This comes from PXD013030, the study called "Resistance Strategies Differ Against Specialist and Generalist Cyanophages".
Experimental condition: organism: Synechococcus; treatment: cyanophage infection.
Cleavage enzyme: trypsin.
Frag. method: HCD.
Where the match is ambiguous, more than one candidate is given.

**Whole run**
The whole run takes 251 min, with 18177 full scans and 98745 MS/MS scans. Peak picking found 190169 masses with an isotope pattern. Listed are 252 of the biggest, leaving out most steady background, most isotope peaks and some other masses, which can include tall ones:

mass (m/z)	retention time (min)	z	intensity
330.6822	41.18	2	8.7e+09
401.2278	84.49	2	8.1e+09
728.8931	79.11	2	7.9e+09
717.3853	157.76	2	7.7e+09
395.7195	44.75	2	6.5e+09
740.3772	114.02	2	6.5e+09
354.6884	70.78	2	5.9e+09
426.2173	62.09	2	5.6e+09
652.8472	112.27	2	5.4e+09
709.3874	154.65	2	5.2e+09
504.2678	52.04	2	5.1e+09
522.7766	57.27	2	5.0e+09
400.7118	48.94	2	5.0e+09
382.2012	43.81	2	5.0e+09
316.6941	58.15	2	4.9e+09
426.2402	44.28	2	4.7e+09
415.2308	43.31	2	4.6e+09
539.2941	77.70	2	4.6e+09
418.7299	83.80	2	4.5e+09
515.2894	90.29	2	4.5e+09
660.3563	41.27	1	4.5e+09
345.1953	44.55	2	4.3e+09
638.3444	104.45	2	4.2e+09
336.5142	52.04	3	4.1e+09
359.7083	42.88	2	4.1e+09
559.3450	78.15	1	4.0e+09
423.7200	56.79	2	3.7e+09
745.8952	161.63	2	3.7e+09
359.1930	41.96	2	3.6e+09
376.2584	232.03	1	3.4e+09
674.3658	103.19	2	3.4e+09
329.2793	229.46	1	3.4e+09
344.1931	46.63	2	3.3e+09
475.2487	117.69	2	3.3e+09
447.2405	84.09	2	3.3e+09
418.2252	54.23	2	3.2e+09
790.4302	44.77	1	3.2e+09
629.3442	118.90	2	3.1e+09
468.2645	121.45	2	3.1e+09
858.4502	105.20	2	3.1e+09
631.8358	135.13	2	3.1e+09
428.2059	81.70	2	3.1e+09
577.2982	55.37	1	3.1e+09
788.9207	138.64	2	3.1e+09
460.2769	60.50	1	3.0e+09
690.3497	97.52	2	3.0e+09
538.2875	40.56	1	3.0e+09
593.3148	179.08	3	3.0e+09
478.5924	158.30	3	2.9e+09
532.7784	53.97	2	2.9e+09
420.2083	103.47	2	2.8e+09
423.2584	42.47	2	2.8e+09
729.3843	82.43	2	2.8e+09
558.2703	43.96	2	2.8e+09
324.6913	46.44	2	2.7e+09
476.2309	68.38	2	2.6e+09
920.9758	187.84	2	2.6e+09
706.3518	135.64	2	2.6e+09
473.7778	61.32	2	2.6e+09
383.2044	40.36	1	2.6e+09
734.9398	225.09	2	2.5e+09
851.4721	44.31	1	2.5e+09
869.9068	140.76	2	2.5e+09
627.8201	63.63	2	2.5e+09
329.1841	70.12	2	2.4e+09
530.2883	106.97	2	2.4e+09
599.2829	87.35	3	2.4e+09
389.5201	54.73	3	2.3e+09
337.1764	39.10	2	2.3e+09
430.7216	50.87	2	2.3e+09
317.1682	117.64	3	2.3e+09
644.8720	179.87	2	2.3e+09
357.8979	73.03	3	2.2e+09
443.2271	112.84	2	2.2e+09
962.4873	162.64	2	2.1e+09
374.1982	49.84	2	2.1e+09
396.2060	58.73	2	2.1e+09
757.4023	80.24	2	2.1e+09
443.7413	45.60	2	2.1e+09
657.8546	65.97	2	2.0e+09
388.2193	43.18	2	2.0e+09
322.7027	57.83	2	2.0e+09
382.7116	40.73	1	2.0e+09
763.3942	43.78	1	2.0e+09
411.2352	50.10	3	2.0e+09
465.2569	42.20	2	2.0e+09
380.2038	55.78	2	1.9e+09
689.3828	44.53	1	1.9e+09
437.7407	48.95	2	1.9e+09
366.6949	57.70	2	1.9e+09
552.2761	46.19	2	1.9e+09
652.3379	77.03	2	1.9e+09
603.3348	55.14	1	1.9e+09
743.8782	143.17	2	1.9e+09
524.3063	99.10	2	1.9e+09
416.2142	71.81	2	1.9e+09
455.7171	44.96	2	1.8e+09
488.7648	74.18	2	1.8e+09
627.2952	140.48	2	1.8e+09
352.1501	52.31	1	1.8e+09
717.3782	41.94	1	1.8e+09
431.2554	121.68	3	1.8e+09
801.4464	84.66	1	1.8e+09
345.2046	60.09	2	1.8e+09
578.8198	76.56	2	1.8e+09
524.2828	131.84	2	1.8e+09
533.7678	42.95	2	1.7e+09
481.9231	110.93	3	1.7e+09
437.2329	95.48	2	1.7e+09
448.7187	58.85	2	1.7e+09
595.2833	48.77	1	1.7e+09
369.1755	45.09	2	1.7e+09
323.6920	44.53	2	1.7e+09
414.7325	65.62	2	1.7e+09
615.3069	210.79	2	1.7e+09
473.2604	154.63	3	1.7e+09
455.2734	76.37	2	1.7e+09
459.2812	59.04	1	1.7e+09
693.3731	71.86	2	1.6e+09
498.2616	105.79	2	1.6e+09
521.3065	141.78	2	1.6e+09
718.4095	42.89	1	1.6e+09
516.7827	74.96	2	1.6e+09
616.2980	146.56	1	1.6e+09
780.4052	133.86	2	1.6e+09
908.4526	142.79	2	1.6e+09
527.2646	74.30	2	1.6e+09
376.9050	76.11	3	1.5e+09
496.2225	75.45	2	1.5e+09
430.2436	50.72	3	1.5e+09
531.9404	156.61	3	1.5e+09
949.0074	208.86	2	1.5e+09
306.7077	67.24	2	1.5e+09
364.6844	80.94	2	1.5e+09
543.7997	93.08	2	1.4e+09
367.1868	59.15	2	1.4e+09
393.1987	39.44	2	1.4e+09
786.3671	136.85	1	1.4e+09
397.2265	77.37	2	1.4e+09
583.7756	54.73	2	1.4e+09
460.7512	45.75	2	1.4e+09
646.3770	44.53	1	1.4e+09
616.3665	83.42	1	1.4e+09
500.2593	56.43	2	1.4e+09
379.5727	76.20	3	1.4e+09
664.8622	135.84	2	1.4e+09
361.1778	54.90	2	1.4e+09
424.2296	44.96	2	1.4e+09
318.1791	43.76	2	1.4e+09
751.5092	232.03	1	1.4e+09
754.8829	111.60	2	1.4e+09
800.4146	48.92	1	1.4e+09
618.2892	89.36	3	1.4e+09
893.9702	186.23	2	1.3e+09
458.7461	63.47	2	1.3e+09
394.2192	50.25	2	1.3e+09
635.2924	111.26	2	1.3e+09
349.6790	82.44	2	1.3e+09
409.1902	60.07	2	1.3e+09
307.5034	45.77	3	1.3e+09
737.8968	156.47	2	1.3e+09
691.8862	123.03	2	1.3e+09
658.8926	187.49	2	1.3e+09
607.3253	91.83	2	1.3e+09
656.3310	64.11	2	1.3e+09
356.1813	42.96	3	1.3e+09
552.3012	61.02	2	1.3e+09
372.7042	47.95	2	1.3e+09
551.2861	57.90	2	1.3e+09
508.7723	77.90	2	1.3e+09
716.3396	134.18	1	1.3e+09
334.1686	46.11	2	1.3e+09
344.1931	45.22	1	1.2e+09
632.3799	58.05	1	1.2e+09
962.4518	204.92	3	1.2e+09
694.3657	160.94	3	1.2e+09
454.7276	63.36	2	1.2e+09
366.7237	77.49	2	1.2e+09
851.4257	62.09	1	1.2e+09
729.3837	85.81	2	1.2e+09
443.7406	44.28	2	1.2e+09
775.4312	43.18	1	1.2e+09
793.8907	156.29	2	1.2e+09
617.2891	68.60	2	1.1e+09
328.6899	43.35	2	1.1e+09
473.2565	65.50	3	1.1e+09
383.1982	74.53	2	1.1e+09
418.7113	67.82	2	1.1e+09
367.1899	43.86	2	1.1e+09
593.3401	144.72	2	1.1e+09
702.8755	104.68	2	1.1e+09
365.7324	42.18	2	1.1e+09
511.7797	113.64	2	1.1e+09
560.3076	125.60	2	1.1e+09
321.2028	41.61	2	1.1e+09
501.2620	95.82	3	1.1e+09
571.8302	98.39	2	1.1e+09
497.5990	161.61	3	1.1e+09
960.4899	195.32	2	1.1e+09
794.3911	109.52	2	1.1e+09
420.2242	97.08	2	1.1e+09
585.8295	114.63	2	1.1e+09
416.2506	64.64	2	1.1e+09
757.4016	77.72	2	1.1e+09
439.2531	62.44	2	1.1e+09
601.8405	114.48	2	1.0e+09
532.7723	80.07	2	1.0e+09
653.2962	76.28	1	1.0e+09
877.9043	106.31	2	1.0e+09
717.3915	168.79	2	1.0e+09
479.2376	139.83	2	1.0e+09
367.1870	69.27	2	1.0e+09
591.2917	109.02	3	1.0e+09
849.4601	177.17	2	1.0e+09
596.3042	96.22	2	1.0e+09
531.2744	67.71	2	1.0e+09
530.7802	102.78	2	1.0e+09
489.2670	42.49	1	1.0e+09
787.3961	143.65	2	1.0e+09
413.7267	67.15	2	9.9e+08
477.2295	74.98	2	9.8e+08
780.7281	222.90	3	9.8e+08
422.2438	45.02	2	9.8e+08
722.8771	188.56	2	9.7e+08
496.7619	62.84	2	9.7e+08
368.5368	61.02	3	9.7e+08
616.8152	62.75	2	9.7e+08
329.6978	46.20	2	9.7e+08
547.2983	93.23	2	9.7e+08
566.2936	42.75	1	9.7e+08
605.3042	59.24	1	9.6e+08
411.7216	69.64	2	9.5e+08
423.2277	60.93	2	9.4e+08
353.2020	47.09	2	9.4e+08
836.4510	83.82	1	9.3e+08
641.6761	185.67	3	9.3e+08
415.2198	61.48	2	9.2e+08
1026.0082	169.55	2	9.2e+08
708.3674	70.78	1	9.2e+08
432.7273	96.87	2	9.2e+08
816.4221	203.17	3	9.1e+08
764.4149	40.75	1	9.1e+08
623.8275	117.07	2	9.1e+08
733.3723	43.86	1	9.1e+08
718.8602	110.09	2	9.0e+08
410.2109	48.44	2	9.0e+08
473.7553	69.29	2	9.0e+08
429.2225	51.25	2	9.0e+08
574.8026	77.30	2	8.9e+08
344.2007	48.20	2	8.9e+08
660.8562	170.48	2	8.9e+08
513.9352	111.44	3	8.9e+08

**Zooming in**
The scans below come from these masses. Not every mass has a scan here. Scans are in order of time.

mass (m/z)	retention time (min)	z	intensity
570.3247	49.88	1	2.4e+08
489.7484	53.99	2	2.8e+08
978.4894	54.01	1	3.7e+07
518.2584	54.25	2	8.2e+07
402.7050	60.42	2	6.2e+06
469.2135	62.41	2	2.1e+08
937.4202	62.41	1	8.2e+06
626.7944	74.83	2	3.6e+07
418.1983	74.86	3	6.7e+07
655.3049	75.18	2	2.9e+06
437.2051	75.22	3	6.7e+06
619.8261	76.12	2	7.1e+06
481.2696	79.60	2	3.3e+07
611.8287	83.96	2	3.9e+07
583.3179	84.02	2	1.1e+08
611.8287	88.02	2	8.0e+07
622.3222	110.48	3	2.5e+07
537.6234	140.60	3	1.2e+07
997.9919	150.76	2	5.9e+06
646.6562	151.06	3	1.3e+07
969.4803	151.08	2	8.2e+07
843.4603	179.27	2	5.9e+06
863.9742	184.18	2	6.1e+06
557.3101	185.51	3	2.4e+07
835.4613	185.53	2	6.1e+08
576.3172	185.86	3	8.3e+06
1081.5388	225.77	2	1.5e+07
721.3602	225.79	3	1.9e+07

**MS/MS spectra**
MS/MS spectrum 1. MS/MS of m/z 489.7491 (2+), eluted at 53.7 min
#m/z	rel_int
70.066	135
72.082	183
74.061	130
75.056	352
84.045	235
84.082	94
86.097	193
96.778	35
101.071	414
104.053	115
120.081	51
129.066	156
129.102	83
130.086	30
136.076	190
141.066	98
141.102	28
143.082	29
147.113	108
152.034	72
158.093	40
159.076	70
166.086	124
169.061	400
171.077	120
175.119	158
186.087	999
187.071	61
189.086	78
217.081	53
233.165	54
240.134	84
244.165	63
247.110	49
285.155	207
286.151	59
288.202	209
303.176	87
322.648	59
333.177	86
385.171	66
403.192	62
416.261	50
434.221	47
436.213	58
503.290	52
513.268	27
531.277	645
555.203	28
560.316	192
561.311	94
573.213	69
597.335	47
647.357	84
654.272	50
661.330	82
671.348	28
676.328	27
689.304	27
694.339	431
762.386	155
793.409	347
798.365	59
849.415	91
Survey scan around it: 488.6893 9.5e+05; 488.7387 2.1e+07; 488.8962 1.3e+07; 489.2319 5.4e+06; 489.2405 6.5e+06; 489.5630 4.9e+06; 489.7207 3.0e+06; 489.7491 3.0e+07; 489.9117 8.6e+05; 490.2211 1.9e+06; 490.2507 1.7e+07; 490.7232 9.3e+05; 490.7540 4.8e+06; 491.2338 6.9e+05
Best hit: GQVYPTGEK - 99%
Ions assigned:
mz,ion
147.113,y1
333.177,y3
434.221,y4
531.277,y5
694.339,y6
793.409,y7
186.087,b2
285.155,b3
129.102,y1-H2O
130.086,y1-NH3
513.268,y5-H2O
676.328,y6-H2O
169.061,b2-NH3
158.093,a2
141.066,internal-TG-H2O
159.076,internal-TG
187.071,internal-GE
385.171,internal-PTGE
70.066,Imm-P
72.082,Imm-V
74.061,Imm-T
84.045,Imm-E-H2O
84.082,Imm-K-NH3
101.071,Imm-Q
136.076,Imm-Y

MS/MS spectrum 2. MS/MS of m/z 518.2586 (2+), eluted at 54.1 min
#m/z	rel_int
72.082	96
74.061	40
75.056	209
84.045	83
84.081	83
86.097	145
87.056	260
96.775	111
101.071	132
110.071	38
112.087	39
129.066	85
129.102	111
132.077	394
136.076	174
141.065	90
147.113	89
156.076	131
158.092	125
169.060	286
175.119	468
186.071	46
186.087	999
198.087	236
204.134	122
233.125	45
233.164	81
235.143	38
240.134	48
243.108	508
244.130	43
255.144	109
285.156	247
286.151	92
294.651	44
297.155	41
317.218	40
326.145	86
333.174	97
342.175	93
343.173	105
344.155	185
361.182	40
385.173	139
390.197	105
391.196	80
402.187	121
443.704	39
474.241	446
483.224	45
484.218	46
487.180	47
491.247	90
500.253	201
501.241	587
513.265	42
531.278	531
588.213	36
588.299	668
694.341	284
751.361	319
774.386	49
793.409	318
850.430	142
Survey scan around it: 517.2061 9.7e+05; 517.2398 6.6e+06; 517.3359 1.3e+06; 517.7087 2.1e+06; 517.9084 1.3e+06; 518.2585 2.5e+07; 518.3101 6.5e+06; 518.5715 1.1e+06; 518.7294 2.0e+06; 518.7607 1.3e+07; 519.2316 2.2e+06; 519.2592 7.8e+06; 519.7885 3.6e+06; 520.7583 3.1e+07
Against scan 1, this peptide measures about 57.02 Da heavier. Recurring here: that scan's b2, b3 and y1. Shifted by that mass: that scan's y3 to 390.197, y4 to 491.247, y5 to 588.299, y6 to 751.361, y7 to 850.430.
Best hit: GQVYPTGE(+57.02)K - 70%; alternatively anything else - 30%
Ions assigned:
mz,ion
147.113,y1
333.174,y2
390.197,y3
491.247,y4
588.299,y5
294.651,y5²⁺
751.361,y6
850.430,y7
186.087,b2
285.156,b3
129.102,y1-H2O
169.060,b2-NH3
158.092,a2
391.196,internal-QVY
72.082,Imm-V
74.061,Imm-T
84.045,Imm-Q-NH3
84.081,Imm-K-NH3
101.071,Imm-Q
136.076,Imm-Y

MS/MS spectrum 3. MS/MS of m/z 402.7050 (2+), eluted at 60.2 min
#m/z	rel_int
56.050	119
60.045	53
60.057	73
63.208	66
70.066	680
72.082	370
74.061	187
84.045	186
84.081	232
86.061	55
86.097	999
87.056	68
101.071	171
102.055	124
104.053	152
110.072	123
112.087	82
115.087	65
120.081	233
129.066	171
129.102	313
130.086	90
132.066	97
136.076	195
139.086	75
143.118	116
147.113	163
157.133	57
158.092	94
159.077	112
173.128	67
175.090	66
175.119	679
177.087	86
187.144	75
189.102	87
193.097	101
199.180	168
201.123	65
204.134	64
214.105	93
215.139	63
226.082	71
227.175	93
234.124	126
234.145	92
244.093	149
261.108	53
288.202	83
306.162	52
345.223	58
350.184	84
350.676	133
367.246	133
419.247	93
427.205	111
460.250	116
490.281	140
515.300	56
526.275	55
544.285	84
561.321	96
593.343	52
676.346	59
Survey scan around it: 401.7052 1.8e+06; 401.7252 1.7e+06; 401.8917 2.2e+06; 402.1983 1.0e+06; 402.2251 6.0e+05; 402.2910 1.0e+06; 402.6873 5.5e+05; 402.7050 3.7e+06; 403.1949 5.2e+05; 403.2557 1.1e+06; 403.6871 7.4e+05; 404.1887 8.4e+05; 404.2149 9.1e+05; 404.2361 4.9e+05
Best hit: AGDAALMR - 99%
Ions assigned:
mz,ion
175.119,y1
306.162,y2
419.247,y3
490.281,y4
561.321,y5
676.346,y6
129.066,b2
244.093,b3
158.092,y1-NH3
226.082,b3-H2O
101.071,a2
86.097,Imm-L/I
104.053,Imm-M
112.087,Imm-R-NH3

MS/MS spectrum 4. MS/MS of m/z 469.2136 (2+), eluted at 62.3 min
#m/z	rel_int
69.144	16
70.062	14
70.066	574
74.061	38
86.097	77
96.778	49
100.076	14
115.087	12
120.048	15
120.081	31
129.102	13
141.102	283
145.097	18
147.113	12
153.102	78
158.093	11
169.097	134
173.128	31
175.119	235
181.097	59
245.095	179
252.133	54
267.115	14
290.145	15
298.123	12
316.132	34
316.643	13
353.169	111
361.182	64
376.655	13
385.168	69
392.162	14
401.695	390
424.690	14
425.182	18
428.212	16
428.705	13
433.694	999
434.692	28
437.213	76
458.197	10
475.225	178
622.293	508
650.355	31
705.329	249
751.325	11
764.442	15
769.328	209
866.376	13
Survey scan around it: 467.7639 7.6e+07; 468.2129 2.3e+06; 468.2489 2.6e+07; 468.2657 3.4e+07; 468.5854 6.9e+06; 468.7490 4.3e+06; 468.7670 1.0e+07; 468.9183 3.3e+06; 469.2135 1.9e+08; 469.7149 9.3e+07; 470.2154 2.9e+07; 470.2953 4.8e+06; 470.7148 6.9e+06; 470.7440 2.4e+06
Best hit: APM(+15.99)FNADR - 99%
Ions assigned:
mz,ion
175.119,y1
290.145,y2
361.182,y3
475.225,y4
622.293,y5
769.328,y6
385.168,y6²⁺
866.376,y7
433.694,y7²⁺
169.097,b2
316.132,b3
158.093,y1-NH3
458.197,y4-NH3
705.329,y6-CH4SO
751.325,y6-H2O
353.169,y6-CH4SO²⁺
376.655,y6-NH3²⁺
401.695,y7-CH4SO²⁺
424.690,y7-H2O²⁺
425.182,y7-NH3²⁺
252.133,b3-CH4SO
298.123,b3-H2O
141.102,a2
437.213,p-CH4SO²⁺
245.095,internal-PM(+15.99)
392.162,internal-PM(+15.99)F
70.066,Imm-P
120.081,Imm-F

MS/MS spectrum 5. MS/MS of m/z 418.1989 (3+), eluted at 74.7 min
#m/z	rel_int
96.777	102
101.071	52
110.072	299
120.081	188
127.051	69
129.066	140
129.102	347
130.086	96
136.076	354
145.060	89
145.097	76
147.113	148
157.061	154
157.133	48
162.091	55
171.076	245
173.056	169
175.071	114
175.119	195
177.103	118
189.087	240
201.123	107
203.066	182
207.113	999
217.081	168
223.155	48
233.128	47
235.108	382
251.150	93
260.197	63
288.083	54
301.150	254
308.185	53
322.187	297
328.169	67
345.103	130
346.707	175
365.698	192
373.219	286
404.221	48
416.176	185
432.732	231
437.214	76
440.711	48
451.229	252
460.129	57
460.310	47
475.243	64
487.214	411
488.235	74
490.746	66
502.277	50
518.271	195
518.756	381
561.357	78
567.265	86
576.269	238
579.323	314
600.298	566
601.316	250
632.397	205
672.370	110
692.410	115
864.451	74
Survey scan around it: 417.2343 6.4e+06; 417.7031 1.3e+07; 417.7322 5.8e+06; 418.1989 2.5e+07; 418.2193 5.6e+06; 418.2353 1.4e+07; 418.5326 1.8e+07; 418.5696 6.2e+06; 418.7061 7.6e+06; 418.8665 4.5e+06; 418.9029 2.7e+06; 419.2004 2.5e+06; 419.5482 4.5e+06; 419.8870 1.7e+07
Best hit: TDGDGDIKEFR - 99%
Ions assigned:
mz,ion
175.119,y1
322.187,y2
451.229,y3
579.323,y4
692.410,y5
346.707,y5²⁺
404.221,y6²⁺
864.451,y7
432.732,y7²⁺
518.756,y9²⁺
576.269,y10²⁺
217.081,b2
567.265,y10-H2O²⁺
189.087,a2
288.083,internal-DGD
345.103,internal-DGDG
120.081,Imm-F

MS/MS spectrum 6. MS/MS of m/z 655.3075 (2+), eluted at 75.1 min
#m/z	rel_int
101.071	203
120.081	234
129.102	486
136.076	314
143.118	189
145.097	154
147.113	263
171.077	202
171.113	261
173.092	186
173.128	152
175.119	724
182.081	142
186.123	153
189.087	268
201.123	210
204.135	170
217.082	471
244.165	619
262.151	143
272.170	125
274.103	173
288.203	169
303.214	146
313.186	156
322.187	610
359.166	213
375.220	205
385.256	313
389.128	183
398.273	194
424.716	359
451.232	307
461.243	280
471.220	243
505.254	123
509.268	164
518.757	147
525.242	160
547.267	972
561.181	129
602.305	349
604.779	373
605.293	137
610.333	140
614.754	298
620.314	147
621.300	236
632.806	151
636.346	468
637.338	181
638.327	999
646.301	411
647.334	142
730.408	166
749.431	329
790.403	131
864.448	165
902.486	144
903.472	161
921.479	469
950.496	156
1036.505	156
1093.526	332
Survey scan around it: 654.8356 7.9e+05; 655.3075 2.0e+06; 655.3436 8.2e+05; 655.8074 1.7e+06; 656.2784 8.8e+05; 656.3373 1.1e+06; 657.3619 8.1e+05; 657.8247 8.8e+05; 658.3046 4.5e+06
Compared with scan 5, this peptide measures about 57.03 Da heavier. Recurring here: that scan's b2, y1, y2 and y3. Shifted by that mass, divided by the ion's charge: scan 5's y4 to 636.346, y5 to 749.431, y5²⁺ to 375.220, y7 to 921.479, y7²⁺ to 461.243.
Best hit: TDGDGDIK(+57.02)EFR - 70%; alternatively anything else - 30%
Ions assigned:
mz,ion
175.119,y1
322.187,y2
451.232,y3
636.346,y4
749.431,y5
375.220,y5²⁺
921.479,y7
461.243,y7²⁺
1036.505,y8
518.757,y8²⁺
1093.526,y9
547.267,y9²⁺
604.779,y10²⁺
217.082,b2
274.103,b3
389.128,b4
561.181,b6
903.472,y7-H2O
189.087,a2
646.301,p-H2O²⁺
120.081,Imm-F

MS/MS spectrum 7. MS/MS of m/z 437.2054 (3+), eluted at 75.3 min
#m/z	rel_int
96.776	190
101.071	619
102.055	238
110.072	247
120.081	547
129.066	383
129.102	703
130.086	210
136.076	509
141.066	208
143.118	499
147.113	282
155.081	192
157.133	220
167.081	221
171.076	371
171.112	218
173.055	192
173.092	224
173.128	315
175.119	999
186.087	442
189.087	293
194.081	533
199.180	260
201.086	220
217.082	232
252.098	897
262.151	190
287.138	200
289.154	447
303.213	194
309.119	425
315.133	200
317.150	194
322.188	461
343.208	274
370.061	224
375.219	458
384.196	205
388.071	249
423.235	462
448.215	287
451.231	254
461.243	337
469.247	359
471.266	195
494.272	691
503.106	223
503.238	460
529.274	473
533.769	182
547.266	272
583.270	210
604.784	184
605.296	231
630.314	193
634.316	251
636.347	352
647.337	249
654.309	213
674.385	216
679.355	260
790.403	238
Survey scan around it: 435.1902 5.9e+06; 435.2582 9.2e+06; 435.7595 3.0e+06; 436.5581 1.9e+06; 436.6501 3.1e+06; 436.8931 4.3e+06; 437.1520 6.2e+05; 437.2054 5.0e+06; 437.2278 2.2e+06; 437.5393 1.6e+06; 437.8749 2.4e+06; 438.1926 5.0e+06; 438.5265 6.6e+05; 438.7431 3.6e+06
Relative to scan 5, this peptide measures about 57.02 Da heavier. Shared peaks include scan 5's b2, y1, y2 and y3. Moved by the same mass, divided by the ion's charge: scan 5's y4 to 636.347, y5²⁺ to 375.219, y7²⁺ to 461.243, y9²⁺ to 547.266, y10²⁺ to 604.784.
Best hit: TDGDGDIK(+57.02)EFR - 70%; alternatively anything else - 30%
Ions assigned:
mz,ion
175.119,y1
322.188,y2
451.231,y3
636.347,y4
375.219,y5²⁺
461.243,y7²⁺
547.266,y9²⁺
604.784,y10²⁺
217.082,b2
189.087,a2
102.055,Imm-E
120.081,Imm-F

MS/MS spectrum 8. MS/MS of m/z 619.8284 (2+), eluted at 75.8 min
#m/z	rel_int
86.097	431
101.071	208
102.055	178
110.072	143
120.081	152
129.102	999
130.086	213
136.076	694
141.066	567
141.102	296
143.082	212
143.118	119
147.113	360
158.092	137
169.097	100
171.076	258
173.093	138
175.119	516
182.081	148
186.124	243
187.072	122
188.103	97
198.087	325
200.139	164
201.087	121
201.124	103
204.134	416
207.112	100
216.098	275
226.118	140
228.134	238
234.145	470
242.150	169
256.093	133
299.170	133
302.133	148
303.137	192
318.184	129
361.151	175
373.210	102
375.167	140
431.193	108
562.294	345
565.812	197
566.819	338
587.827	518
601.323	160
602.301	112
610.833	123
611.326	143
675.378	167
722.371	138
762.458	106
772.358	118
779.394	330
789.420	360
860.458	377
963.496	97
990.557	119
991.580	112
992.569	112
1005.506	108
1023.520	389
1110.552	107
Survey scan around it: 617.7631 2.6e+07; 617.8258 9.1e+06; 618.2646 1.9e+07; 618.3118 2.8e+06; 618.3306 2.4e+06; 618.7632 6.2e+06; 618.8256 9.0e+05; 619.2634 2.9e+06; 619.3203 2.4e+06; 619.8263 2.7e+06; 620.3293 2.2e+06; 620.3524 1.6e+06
Best hit: KAM(+15.99)LPVYE(+57.02)SK - 45%; alternatively K(+57.02)AM(+15.99)LPVYESK - 10%; alternatively anything else - 45%
Ions assigned under the best match:
mz,ion
147.113,y1
234.145,y2
779.394,y6
1110.552,y9
200.139,b2
1005.506,b8
129.102,y1-H2O
130.086,y1-NH3
587.827,p-CH4SO²⁺
86.097,Imm-L/I
136.076,Imm-Y

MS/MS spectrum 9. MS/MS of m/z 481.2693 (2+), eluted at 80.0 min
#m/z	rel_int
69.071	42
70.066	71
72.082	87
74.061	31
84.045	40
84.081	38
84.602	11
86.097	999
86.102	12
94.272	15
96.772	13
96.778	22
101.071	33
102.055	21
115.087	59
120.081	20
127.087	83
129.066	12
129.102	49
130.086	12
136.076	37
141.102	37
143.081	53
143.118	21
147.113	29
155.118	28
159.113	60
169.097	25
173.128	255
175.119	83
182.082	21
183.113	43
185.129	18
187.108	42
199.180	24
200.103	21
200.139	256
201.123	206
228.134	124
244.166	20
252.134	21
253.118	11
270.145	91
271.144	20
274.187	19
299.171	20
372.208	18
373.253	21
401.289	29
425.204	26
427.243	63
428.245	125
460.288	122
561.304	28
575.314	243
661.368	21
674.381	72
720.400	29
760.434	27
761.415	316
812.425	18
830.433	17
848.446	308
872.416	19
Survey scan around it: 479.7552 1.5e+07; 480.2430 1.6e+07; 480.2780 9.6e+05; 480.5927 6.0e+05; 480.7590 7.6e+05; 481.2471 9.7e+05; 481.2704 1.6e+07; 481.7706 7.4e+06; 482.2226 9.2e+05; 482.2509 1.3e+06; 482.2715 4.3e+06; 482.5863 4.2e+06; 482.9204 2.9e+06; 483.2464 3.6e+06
Best hit: ISSVDSVVR - 99%
Ions assigned:
mz,ion
175.119,y1
274.187,y2
373.253,y3
460.288,y4
575.314,y5
674.381,y6
761.415,y7
848.446,y8
201.123,b2
372.208,y7-H2O²⁺
830.433,y8-H2O
183.113,b2-H2O
270.145,b3-H2O
173.128,a2
159.113,internal-SV-CO
169.097,internal-SV-H2O
187.108,internal-SV
72.082,Imm-V
86.097,Imm-L/I

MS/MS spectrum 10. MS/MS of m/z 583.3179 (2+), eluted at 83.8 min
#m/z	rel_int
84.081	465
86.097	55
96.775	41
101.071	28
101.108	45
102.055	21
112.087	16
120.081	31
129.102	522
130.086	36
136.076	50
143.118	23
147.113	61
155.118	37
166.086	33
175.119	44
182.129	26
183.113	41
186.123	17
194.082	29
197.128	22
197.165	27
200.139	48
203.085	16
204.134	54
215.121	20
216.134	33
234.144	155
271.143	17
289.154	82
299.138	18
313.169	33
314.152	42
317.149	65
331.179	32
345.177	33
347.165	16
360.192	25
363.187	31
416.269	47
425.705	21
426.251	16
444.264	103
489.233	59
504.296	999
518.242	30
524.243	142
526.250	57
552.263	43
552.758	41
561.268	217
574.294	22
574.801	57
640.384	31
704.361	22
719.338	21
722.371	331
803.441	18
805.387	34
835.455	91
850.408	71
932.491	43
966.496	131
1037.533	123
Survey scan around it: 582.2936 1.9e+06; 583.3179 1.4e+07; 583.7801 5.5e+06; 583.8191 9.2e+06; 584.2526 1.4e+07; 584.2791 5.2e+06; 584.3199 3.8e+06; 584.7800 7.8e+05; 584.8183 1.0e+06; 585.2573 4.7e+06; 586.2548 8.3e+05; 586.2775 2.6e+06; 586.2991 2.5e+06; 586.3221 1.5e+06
Best hit: KAMLPVYESK - 99%
Ions assigned:
mz,ion
147.113,y1
234.144,y2
363.187,y3
526.250,y4
722.371,y6
835.455,y7
966.496,y8
1037.533,y9
200.139,b2
331.179,b3
444.264,b4
640.384,b6
803.441,b7
932.491,b8
129.102,y1-H2O
130.086,y1-NH3
216.134,y2-H2O
345.177,y3-H2O
704.361,y6-H2O
182.129,b2-H2O
183.113,b2-NH3
314.152,b3-NH3
426.251,b4-H2O
101.108,a1
416.269,a4
574.801,p-NH3²⁺
360.192,internal-PVY
489.233,internal-PVYE
84.081,Imm-K-NH3
86.097,Imm-L/I
102.055,Imm-E
136.076,Imm-Y

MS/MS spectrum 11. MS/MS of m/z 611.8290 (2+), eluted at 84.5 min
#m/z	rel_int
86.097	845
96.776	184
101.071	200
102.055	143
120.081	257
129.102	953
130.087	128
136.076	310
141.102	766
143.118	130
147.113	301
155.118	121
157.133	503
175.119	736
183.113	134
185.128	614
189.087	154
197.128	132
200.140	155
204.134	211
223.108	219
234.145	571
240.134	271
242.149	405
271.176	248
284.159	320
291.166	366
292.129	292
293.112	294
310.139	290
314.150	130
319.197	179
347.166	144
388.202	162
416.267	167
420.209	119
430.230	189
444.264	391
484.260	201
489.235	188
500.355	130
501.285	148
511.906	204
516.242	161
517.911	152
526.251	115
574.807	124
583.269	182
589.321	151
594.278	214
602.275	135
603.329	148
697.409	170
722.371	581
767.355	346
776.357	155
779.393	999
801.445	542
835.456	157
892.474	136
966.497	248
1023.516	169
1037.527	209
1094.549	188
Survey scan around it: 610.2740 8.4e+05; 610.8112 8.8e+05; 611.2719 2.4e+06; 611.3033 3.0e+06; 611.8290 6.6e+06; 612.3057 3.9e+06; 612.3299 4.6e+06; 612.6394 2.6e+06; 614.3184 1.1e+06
Against scan 10, the neutral mass is about 57.02 Da heavier. Recurring here: scan 10's b2, y1, y2, y4, y6 and y7. Moved by the same mass: scan 10's b3 to 388.202, b4 to 501.285, b6 to 697.409, y8 to 1023.516, y9 to 1094.549.
Best hit: KAM(+57.02)LPVYESK - 65%; alternatively anything else - 35%
Ions assigned:
mz,ion
147.113,y1
234.145,y2
526.251,y4
722.371,y6
835.456,y7
1023.516,y8
1094.549,y9
200.140,b2
388.202,b3
501.285,b4
697.409,b6
129.102,y1-H2O
130.087,y1-NH3
183.113,b2-NH3
484.260,b4-NH3
489.235,internal-PVYE
86.097,Imm-L/I
102.055,Imm-E
136.076,Imm-Y

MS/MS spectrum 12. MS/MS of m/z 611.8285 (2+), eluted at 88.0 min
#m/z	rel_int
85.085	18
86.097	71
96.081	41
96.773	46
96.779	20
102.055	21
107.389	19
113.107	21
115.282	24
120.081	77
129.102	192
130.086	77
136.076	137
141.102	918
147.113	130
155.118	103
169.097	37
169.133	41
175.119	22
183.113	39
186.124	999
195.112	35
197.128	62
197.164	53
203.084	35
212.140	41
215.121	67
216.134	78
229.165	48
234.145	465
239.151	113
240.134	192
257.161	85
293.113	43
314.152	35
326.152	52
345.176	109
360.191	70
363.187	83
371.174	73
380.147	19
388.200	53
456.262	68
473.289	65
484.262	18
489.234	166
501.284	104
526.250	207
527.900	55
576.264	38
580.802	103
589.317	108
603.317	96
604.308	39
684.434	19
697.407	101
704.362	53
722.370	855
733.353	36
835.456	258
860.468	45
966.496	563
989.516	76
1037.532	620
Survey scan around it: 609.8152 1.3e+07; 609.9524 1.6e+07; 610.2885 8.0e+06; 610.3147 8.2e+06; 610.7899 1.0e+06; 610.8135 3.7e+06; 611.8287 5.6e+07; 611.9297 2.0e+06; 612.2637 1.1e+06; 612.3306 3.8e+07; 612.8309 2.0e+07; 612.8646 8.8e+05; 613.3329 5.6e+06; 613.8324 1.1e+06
Relative to scan 10, the neutral mass is about 57.02 Da heavier. The peaks in common include scan 10's y1, y2, y3, y4, y6, y7, y8 and y9. Moved by the same mass: that scan's b2 to 257.161, b3 to 388.200, b4 to 501.284, b6 to 697.407, b7 to 860.468.
Best hit: (+57.02)-KAMLPVYESK - 70%; alternatively K(+57.02)AMLPVYESK - 20%
Ions assigned under the best match:
mz,ion
147.113,y1
234.145,y2
363.187,y3
526.250,y4
722.370,y6
835.456,y7
966.496,y8
1037.532,y9
186.124,b1
257.161,b2
388.200,b3
501.284,b4
697.407,b6
860.468,b7
989.516,b8
129.102,y1-H2O
130.086,y1-NH3
216.134,y2-H2O
345.176,y3-H2O
704.362,y6-H2O
239.151,b2-H2O
240.134,b2-NH3
371.174,b3-NH3
484.262,b4-NH3
229.165,a2
473.289,a4
603.317,p-NH3²⁺
169.133,internal-PV-CO
197.128,internal-PV
203.084,internal-AM
293.113,internal-YE
360.191,internal-PVY
380.147,internal-YES
489.234,internal-PVYE
576.264,internal-PVYES
86.097,Imm-L/I
102.055,Imm-E
136.076,Imm-Y

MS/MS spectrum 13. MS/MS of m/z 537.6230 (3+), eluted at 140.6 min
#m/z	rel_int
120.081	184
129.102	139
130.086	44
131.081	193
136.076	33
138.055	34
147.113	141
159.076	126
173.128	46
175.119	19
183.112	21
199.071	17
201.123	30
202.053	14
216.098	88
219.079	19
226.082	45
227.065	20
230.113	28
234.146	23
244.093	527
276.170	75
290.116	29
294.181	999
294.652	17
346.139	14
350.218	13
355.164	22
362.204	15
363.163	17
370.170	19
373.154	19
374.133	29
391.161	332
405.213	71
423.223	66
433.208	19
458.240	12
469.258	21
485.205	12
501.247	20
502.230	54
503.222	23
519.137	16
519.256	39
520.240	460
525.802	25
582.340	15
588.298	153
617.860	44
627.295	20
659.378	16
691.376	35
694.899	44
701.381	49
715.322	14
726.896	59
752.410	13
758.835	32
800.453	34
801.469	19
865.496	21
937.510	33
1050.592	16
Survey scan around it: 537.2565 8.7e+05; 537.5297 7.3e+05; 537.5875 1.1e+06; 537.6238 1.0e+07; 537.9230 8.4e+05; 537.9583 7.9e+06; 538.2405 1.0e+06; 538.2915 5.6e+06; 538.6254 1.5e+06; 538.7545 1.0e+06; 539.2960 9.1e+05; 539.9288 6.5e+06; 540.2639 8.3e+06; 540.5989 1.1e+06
Best hit: SAAM(+15.99)ALLHVIPEQSK - 99%
Ions assigned:
mz,ion
147.113,y1
234.146,y2
362.204,y3
588.298,y5
294.652,y5²⁺
701.381,y6
800.453,y7
937.510,y8
469.258,y8²⁺
1050.592,y9
525.802,y9²⁺
582.340,y10²⁺
617.860,y11²⁺
691.376,y12²⁺
726.896,y13²⁺
159.076,b2
230.113,b3
129.102,y1-H2O
130.086,y1-NH3
659.378,y12-CH4SO²⁺
694.899,y13-CH4SO²⁺
131.081,a2
290.116,internal-AAM(+15.99)
350.218,internal-LHV
355.164,internal-PEQ

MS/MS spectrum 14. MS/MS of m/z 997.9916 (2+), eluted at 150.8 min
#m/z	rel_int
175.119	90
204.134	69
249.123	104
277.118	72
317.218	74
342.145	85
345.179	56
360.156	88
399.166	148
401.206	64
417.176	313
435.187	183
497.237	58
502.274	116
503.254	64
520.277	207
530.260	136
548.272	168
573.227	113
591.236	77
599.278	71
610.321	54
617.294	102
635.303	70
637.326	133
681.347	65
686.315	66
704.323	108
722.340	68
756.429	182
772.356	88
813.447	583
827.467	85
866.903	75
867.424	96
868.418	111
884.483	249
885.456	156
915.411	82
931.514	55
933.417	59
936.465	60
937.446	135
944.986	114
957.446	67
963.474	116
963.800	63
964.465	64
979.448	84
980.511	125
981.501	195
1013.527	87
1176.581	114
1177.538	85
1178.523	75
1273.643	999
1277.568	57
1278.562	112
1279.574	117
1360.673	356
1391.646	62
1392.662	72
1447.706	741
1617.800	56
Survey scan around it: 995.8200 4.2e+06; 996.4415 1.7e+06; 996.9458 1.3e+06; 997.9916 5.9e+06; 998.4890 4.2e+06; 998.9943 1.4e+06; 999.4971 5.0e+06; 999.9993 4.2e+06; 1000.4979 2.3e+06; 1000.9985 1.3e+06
Best hit: no peptide assigned

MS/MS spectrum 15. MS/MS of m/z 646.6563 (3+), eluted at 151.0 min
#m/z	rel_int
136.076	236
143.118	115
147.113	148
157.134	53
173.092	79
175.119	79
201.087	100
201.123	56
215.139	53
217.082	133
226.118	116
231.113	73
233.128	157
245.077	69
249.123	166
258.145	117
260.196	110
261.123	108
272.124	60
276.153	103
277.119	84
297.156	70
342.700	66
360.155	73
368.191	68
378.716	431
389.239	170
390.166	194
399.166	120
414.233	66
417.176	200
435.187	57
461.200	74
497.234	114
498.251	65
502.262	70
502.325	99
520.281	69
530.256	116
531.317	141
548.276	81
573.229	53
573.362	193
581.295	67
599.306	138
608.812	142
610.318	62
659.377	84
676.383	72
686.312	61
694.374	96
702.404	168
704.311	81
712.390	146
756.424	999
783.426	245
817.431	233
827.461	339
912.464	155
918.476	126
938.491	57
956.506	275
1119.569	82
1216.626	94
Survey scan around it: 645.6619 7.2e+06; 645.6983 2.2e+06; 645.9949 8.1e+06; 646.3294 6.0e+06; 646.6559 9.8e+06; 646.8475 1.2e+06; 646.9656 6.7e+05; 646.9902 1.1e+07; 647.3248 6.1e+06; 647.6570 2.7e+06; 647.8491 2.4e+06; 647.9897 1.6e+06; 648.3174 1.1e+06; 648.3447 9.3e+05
Best hit: EFTGISSPYEAPQAAELK - 99%
Ions assigned:
mz,ion
147.113,y1
260.196,y2
389.239,y3
531.317,y5
659.377,y6
756.424,y7
378.716,y7²⁺
827.461,y8
414.233,y8²⁺
956.506,y9
1119.569,y10
1216.626,y11
608.812,y11²⁺
277.119,b2
435.187,b4
548.276,b5
938.491,y9-H2O
360.155,b3-H2O
417.176,b4-H2O
530.256,b5-H2O
249.123,a2
173.092,internal-EA-CO
201.087,internal-EA
201.123,internal-IS
226.118,internal-PQ
233.128,internal-PY-CO
258.145,internal-GIS
261.123,internal-PY
272.124,internal-SSP
297.156,internal-APQ
368.191,internal-APQA
390.166,internal-PYE
461.200,internal-PYEA
497.234,internal-PQAAE
610.318,internal-PQAAEL
686.312,internal-PYEAPQ
136.076,Imm-Y

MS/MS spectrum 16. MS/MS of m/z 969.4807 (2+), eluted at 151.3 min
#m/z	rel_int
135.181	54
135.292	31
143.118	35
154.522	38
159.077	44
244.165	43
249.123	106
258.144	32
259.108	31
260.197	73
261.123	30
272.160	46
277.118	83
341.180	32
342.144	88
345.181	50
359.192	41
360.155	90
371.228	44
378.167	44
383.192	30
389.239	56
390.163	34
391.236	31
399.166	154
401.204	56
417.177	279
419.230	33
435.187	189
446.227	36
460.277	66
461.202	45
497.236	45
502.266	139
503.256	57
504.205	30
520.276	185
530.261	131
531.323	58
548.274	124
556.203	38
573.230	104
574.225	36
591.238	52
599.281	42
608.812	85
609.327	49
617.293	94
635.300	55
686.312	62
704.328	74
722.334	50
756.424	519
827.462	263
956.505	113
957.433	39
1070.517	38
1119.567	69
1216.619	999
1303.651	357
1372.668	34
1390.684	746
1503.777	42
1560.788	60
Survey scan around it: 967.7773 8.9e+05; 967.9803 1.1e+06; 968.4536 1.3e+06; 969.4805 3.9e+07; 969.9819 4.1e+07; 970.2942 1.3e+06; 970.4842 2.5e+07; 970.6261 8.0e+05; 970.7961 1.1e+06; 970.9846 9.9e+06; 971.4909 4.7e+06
The same neutral mass as scan 15, at another charge and at about the same time. The peaks in common include scan 15's y2, y3, y7, y8, y9, y10, y11 and y11²⁺.
Best hit: EFTGISSPYEAPQAAELK - 99%
Ions assigned:
mz,ion
260.197,y2
389.239,y3
460.277,y4
756.424,y7
827.462,y8
956.505,y9
1119.567,y10
1216.619,y11
608.812,y11²⁺
1303.651,y12
1390.684,y13
1503.777,y14
1560.788,y15
277.118,b2
378.167,b3
435.187,b4
548.274,b5
635.300,b6
722.334,b7
371.228,y3-H2O
1372.668,y13-H2O
259.108,b2-H2O
360.155,b3-H2O
417.177,b4-H2O
530.261,b5-H2O
617.293,b6-H2O
704.328,b7-H2O
249.123,a2
520.276,a5
159.077,internal-TG
258.144,internal-GIS
261.123,internal-PY
272.160,internal-TGI
359.192,internal-TGIS
390.163,internal-PYE
419.230,internal-FTGI
461.202,internal-PYEA
497.236,internal-PQAAE
686.312,internal-PYEAPQ

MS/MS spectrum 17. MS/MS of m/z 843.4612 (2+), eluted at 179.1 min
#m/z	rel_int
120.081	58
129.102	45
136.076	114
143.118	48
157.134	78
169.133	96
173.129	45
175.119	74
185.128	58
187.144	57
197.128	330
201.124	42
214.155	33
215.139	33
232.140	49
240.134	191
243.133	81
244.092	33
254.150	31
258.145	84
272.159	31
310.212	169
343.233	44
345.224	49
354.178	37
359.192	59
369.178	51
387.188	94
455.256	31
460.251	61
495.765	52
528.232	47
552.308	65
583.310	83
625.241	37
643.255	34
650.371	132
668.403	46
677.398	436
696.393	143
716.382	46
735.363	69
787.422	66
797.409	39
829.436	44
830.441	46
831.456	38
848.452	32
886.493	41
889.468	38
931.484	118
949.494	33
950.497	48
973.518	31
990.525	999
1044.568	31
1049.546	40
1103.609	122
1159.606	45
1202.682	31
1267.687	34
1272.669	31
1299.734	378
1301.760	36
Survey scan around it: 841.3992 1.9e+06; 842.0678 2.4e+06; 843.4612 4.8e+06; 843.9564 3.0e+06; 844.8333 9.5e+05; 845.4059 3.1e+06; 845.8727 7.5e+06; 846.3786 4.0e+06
Best hit: GSLEPVIPTDP(+15.99)LIYR - 50%; alternatively anything else - 50%
Ions assigned:
mz,ion
175.119,y1
677.398,y5
990.525,y8
495.765,y8²⁺
1103.609,y9
552.308,y9²⁺
1202.682,y10
1299.734,y11
650.371,y11²⁺
258.145,b3
387.188,b4
583.310,b6
696.393,b7
240.134,b3-H2O
369.178,b4-H2O
359.192,a4
668.403,a7
169.133,internal-PV-CO
173.129,internal-SL-CO
197.128,internal-PV
201.124,internal-SL
215.139,internal-LE-CO
243.133,internal-LE
310.212,internal-PVI
136.076,Imm-Y

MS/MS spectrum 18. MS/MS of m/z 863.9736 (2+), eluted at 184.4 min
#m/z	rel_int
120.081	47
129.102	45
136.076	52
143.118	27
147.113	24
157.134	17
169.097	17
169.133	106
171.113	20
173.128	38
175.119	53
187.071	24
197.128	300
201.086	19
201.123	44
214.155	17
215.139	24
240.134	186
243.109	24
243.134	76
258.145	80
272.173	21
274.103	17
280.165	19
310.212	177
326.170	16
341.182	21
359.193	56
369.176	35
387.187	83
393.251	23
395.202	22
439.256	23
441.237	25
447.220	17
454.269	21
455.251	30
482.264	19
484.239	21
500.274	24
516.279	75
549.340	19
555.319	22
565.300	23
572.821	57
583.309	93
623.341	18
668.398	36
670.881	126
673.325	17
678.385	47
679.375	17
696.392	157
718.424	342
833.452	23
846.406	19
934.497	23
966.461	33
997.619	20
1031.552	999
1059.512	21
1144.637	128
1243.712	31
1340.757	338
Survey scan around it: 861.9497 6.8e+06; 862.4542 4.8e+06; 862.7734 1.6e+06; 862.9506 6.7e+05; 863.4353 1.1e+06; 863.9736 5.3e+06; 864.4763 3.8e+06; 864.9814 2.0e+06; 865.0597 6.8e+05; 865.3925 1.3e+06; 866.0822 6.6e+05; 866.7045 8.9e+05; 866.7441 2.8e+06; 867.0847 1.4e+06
Best hit: unknown

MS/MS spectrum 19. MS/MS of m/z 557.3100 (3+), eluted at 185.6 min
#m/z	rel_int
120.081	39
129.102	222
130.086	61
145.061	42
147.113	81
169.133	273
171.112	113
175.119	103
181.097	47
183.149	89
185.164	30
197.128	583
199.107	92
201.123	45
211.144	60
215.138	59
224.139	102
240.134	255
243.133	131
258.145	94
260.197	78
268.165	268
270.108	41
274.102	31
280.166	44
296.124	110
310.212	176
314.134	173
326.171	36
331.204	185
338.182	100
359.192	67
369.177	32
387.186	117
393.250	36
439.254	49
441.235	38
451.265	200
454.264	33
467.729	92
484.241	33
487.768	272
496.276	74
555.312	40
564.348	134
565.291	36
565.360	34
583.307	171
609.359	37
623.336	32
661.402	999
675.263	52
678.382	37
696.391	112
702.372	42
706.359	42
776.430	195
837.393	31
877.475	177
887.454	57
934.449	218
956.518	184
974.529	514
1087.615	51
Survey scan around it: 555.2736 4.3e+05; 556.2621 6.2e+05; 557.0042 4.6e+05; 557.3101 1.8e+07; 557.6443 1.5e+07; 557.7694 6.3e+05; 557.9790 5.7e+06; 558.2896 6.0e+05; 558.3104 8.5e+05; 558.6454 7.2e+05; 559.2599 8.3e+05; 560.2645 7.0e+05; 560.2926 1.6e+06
Best hit: GSLEPVIPTDPLIYR - 99%
Ions assigned:
mz,ion
175.119,y1
338.182,y2
451.265,y3
564.348,y4
661.402,y5
331.204,y5²⁺
776.430,y6
877.475,y7
974.529,y8
487.768,y8²⁺
1087.615,y9
145.061,b2
258.145,b3
387.186,b4
484.241,b5
583.307,b6
696.391,b7
956.518,y8-H2O
240.134,b3-H2O
369.177,b4-H2O
565.291,b6-H2O
678.382,b7-H2O
359.192,a4
555.312,a6
169.133,internal-PV-CO
171.112,internal-PT-CO
181.097,internal-PT-H2O
183.149,internal-IP-CO
197.128,internal-PV
199.107,internal-PT
201.123,internal-SL
211.144,internal-IP
215.138,internal-LE-CO
243.133,internal-LE
296.124,internal-PTD-H2O
310.212,internal-PVI
314.134,internal-PTD
326.171,internal-EPV
439.254,internal-LEPV
623.336,internal-PVIPTD

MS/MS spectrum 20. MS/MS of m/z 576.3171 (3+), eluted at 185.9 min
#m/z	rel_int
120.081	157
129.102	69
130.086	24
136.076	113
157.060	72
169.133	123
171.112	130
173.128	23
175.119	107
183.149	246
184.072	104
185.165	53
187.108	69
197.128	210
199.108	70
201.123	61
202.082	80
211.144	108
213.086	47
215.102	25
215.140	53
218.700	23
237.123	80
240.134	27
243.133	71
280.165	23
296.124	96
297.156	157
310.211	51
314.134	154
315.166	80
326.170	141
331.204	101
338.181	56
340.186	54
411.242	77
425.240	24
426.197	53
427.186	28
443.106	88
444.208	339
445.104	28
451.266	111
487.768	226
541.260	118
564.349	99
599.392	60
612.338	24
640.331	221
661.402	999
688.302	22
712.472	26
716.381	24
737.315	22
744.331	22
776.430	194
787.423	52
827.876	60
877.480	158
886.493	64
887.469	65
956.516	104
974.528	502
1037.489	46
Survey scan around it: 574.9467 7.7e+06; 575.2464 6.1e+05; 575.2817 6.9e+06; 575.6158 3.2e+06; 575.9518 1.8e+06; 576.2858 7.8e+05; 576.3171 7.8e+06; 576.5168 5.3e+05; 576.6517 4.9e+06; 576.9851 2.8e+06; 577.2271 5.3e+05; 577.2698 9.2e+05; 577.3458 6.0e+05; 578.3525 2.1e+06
Relative to scan 19, this peptide measures about 57.02 Da heavier. The peaks in common include that scan's y3, y4, y5, y5²⁺, y6, y7, y8 and y8²⁺. Moved by the same mass: scan 19's b2 to 202.082, b3 to 315.166, b4 to 444.208, b5 to 541.260, b6 to 640.331.
Best hit: (+57.02)-GSLEPVIPTDPLIYR - 70%; alternatively anything else - 30%
Ions assigned:
mz,ion
175.119,y1
338.181,y2
451.266,y3
564.349,y4
661.402,y5
331.204,y5²⁺
776.430,y6
877.480,y7
974.528,y8
487.768,y8²⁺
202.082,b2
315.166,b3
444.208,b4
541.260,b5
640.331,b6
956.516,y8-H2O
184.072,b2-H2O
297.156,b3-H2O
426.197,b4-H2O
612.338,a6
169.133,internal-PV-CO
171.112,internal-PT-CO
173.128,internal-SL-CO
183.149,internal-IP-CO
197.128,internal-PV
199.108,internal-PT
201.123,internal-SL
211.144,internal-IP
213.086,internal-DP
215.140,internal-LE-CO
243.133,internal-LE
296.124,internal-PTD-H2O
310.211,internal-PVI
314.134,internal-PTD
326.170,internal-EPV
340.186,internal-LEP
136.076,Imm-Y

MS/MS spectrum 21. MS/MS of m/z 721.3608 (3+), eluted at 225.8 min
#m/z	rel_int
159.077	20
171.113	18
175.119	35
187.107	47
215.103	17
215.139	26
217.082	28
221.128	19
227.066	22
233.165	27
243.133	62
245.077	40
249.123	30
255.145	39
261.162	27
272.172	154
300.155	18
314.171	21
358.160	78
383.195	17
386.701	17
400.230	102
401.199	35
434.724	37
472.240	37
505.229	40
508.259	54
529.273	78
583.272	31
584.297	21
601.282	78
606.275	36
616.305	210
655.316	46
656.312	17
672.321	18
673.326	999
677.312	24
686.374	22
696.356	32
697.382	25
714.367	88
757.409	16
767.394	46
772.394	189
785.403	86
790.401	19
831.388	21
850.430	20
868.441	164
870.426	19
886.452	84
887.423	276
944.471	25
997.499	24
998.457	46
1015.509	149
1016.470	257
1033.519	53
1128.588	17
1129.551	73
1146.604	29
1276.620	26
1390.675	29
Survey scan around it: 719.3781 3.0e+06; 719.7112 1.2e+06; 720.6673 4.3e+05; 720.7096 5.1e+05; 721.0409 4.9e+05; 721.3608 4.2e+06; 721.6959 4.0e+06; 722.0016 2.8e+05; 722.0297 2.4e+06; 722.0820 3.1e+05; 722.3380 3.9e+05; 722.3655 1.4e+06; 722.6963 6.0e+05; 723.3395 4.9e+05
Best hit: TGLEAELATFLEDVGSEQPR - 99%
Ions assigned:
mz,ion
175.119,y1
272.172,y2
400.230,y3
529.273,y4
616.305,y5
673.326,y6
772.394,y7
386.701,y7²⁺
887.423,y8
1016.470,y9
1129.551,y10
1276.620,y11
159.077,b2
401.199,b4
472.240,b5
601.282,b6
714.367,b7
785.403,b8
886.452,b9
1033.519,b10
1146.604,b11
1390.675,b13
255.145,y2-NH3
655.316,y6-H2O
998.457,y9-H2O
383.195,b4-H2O
583.272,b6-H2O
696.356,b7-H2O
767.394,b8-H2O
868.441,b9-H2O
1015.509,b10-H2O
1128.588,b11-H2O
686.374,a7
757.409,a8
171.113,internal-GL
187.107,internal-DV-CO
215.103,internal-DV
215.139,internal-LE-CO
217.082,internal-SE
221.128,internal-TF-CO
227.066,internal-ED-H2O
233.165,internal-FL-CO
243.133,internal-LE
245.077,internal-ED
249.123,internal-TF
261.162,internal-FL
300.155,internal-GLE
314.171,internal-LEA
358.160,internal-LED
505.229,internal-FLED

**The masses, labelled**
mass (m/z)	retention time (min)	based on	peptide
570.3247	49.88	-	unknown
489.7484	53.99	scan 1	GQVYPTGEK
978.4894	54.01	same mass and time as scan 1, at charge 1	GQVYPTGEK
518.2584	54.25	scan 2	GQVYPTGE(+57.02)K (uncertain)
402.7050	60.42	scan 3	AGDAALMR
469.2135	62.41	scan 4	APM(+15.99)FNADR
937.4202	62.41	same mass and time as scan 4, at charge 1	APM(+15.99)FNADR
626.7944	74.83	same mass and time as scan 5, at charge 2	TDGDGDIKEFR
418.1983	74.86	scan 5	TDGDGDIKEFR
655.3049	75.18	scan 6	TDGDGDIK(+57.02)EFR (uncertain)
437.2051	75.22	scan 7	TDGDGDIK(+57.02)EFR (uncertain)
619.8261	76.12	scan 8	KAM(+15.99)LPVYE(+57.02)SK (only a guess)
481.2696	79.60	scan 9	ISSVDSVVR
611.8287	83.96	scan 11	KAM(+57.02)LPVYESK (uncertain)
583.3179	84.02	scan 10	KAMLPVYESK
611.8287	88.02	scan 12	(+57.02)-KAMLPVYESK (site uncertain)
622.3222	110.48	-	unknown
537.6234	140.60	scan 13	SAAM(+15.99)ALLHVIPEQSK
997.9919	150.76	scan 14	unknown
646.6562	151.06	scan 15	EFTGISSPYEAPQAAELK
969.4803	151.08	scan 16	EFTGISSPYEAPQAAELK
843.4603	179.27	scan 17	GSLEPVIPTDP(+15.99)LIYR (uncertain)
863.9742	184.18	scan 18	unknown
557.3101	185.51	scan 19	GSLEPVIPTDPLIYR
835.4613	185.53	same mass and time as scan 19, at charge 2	GSLEPVIPTDPLIYR
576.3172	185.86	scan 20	(+57.02)-GSLEPVIPTDPLIYR (uncertain)
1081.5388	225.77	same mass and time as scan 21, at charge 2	TGLEAELATFLEDVGSEQPR
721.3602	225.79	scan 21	TGLEAELATFLEDVGSEQPR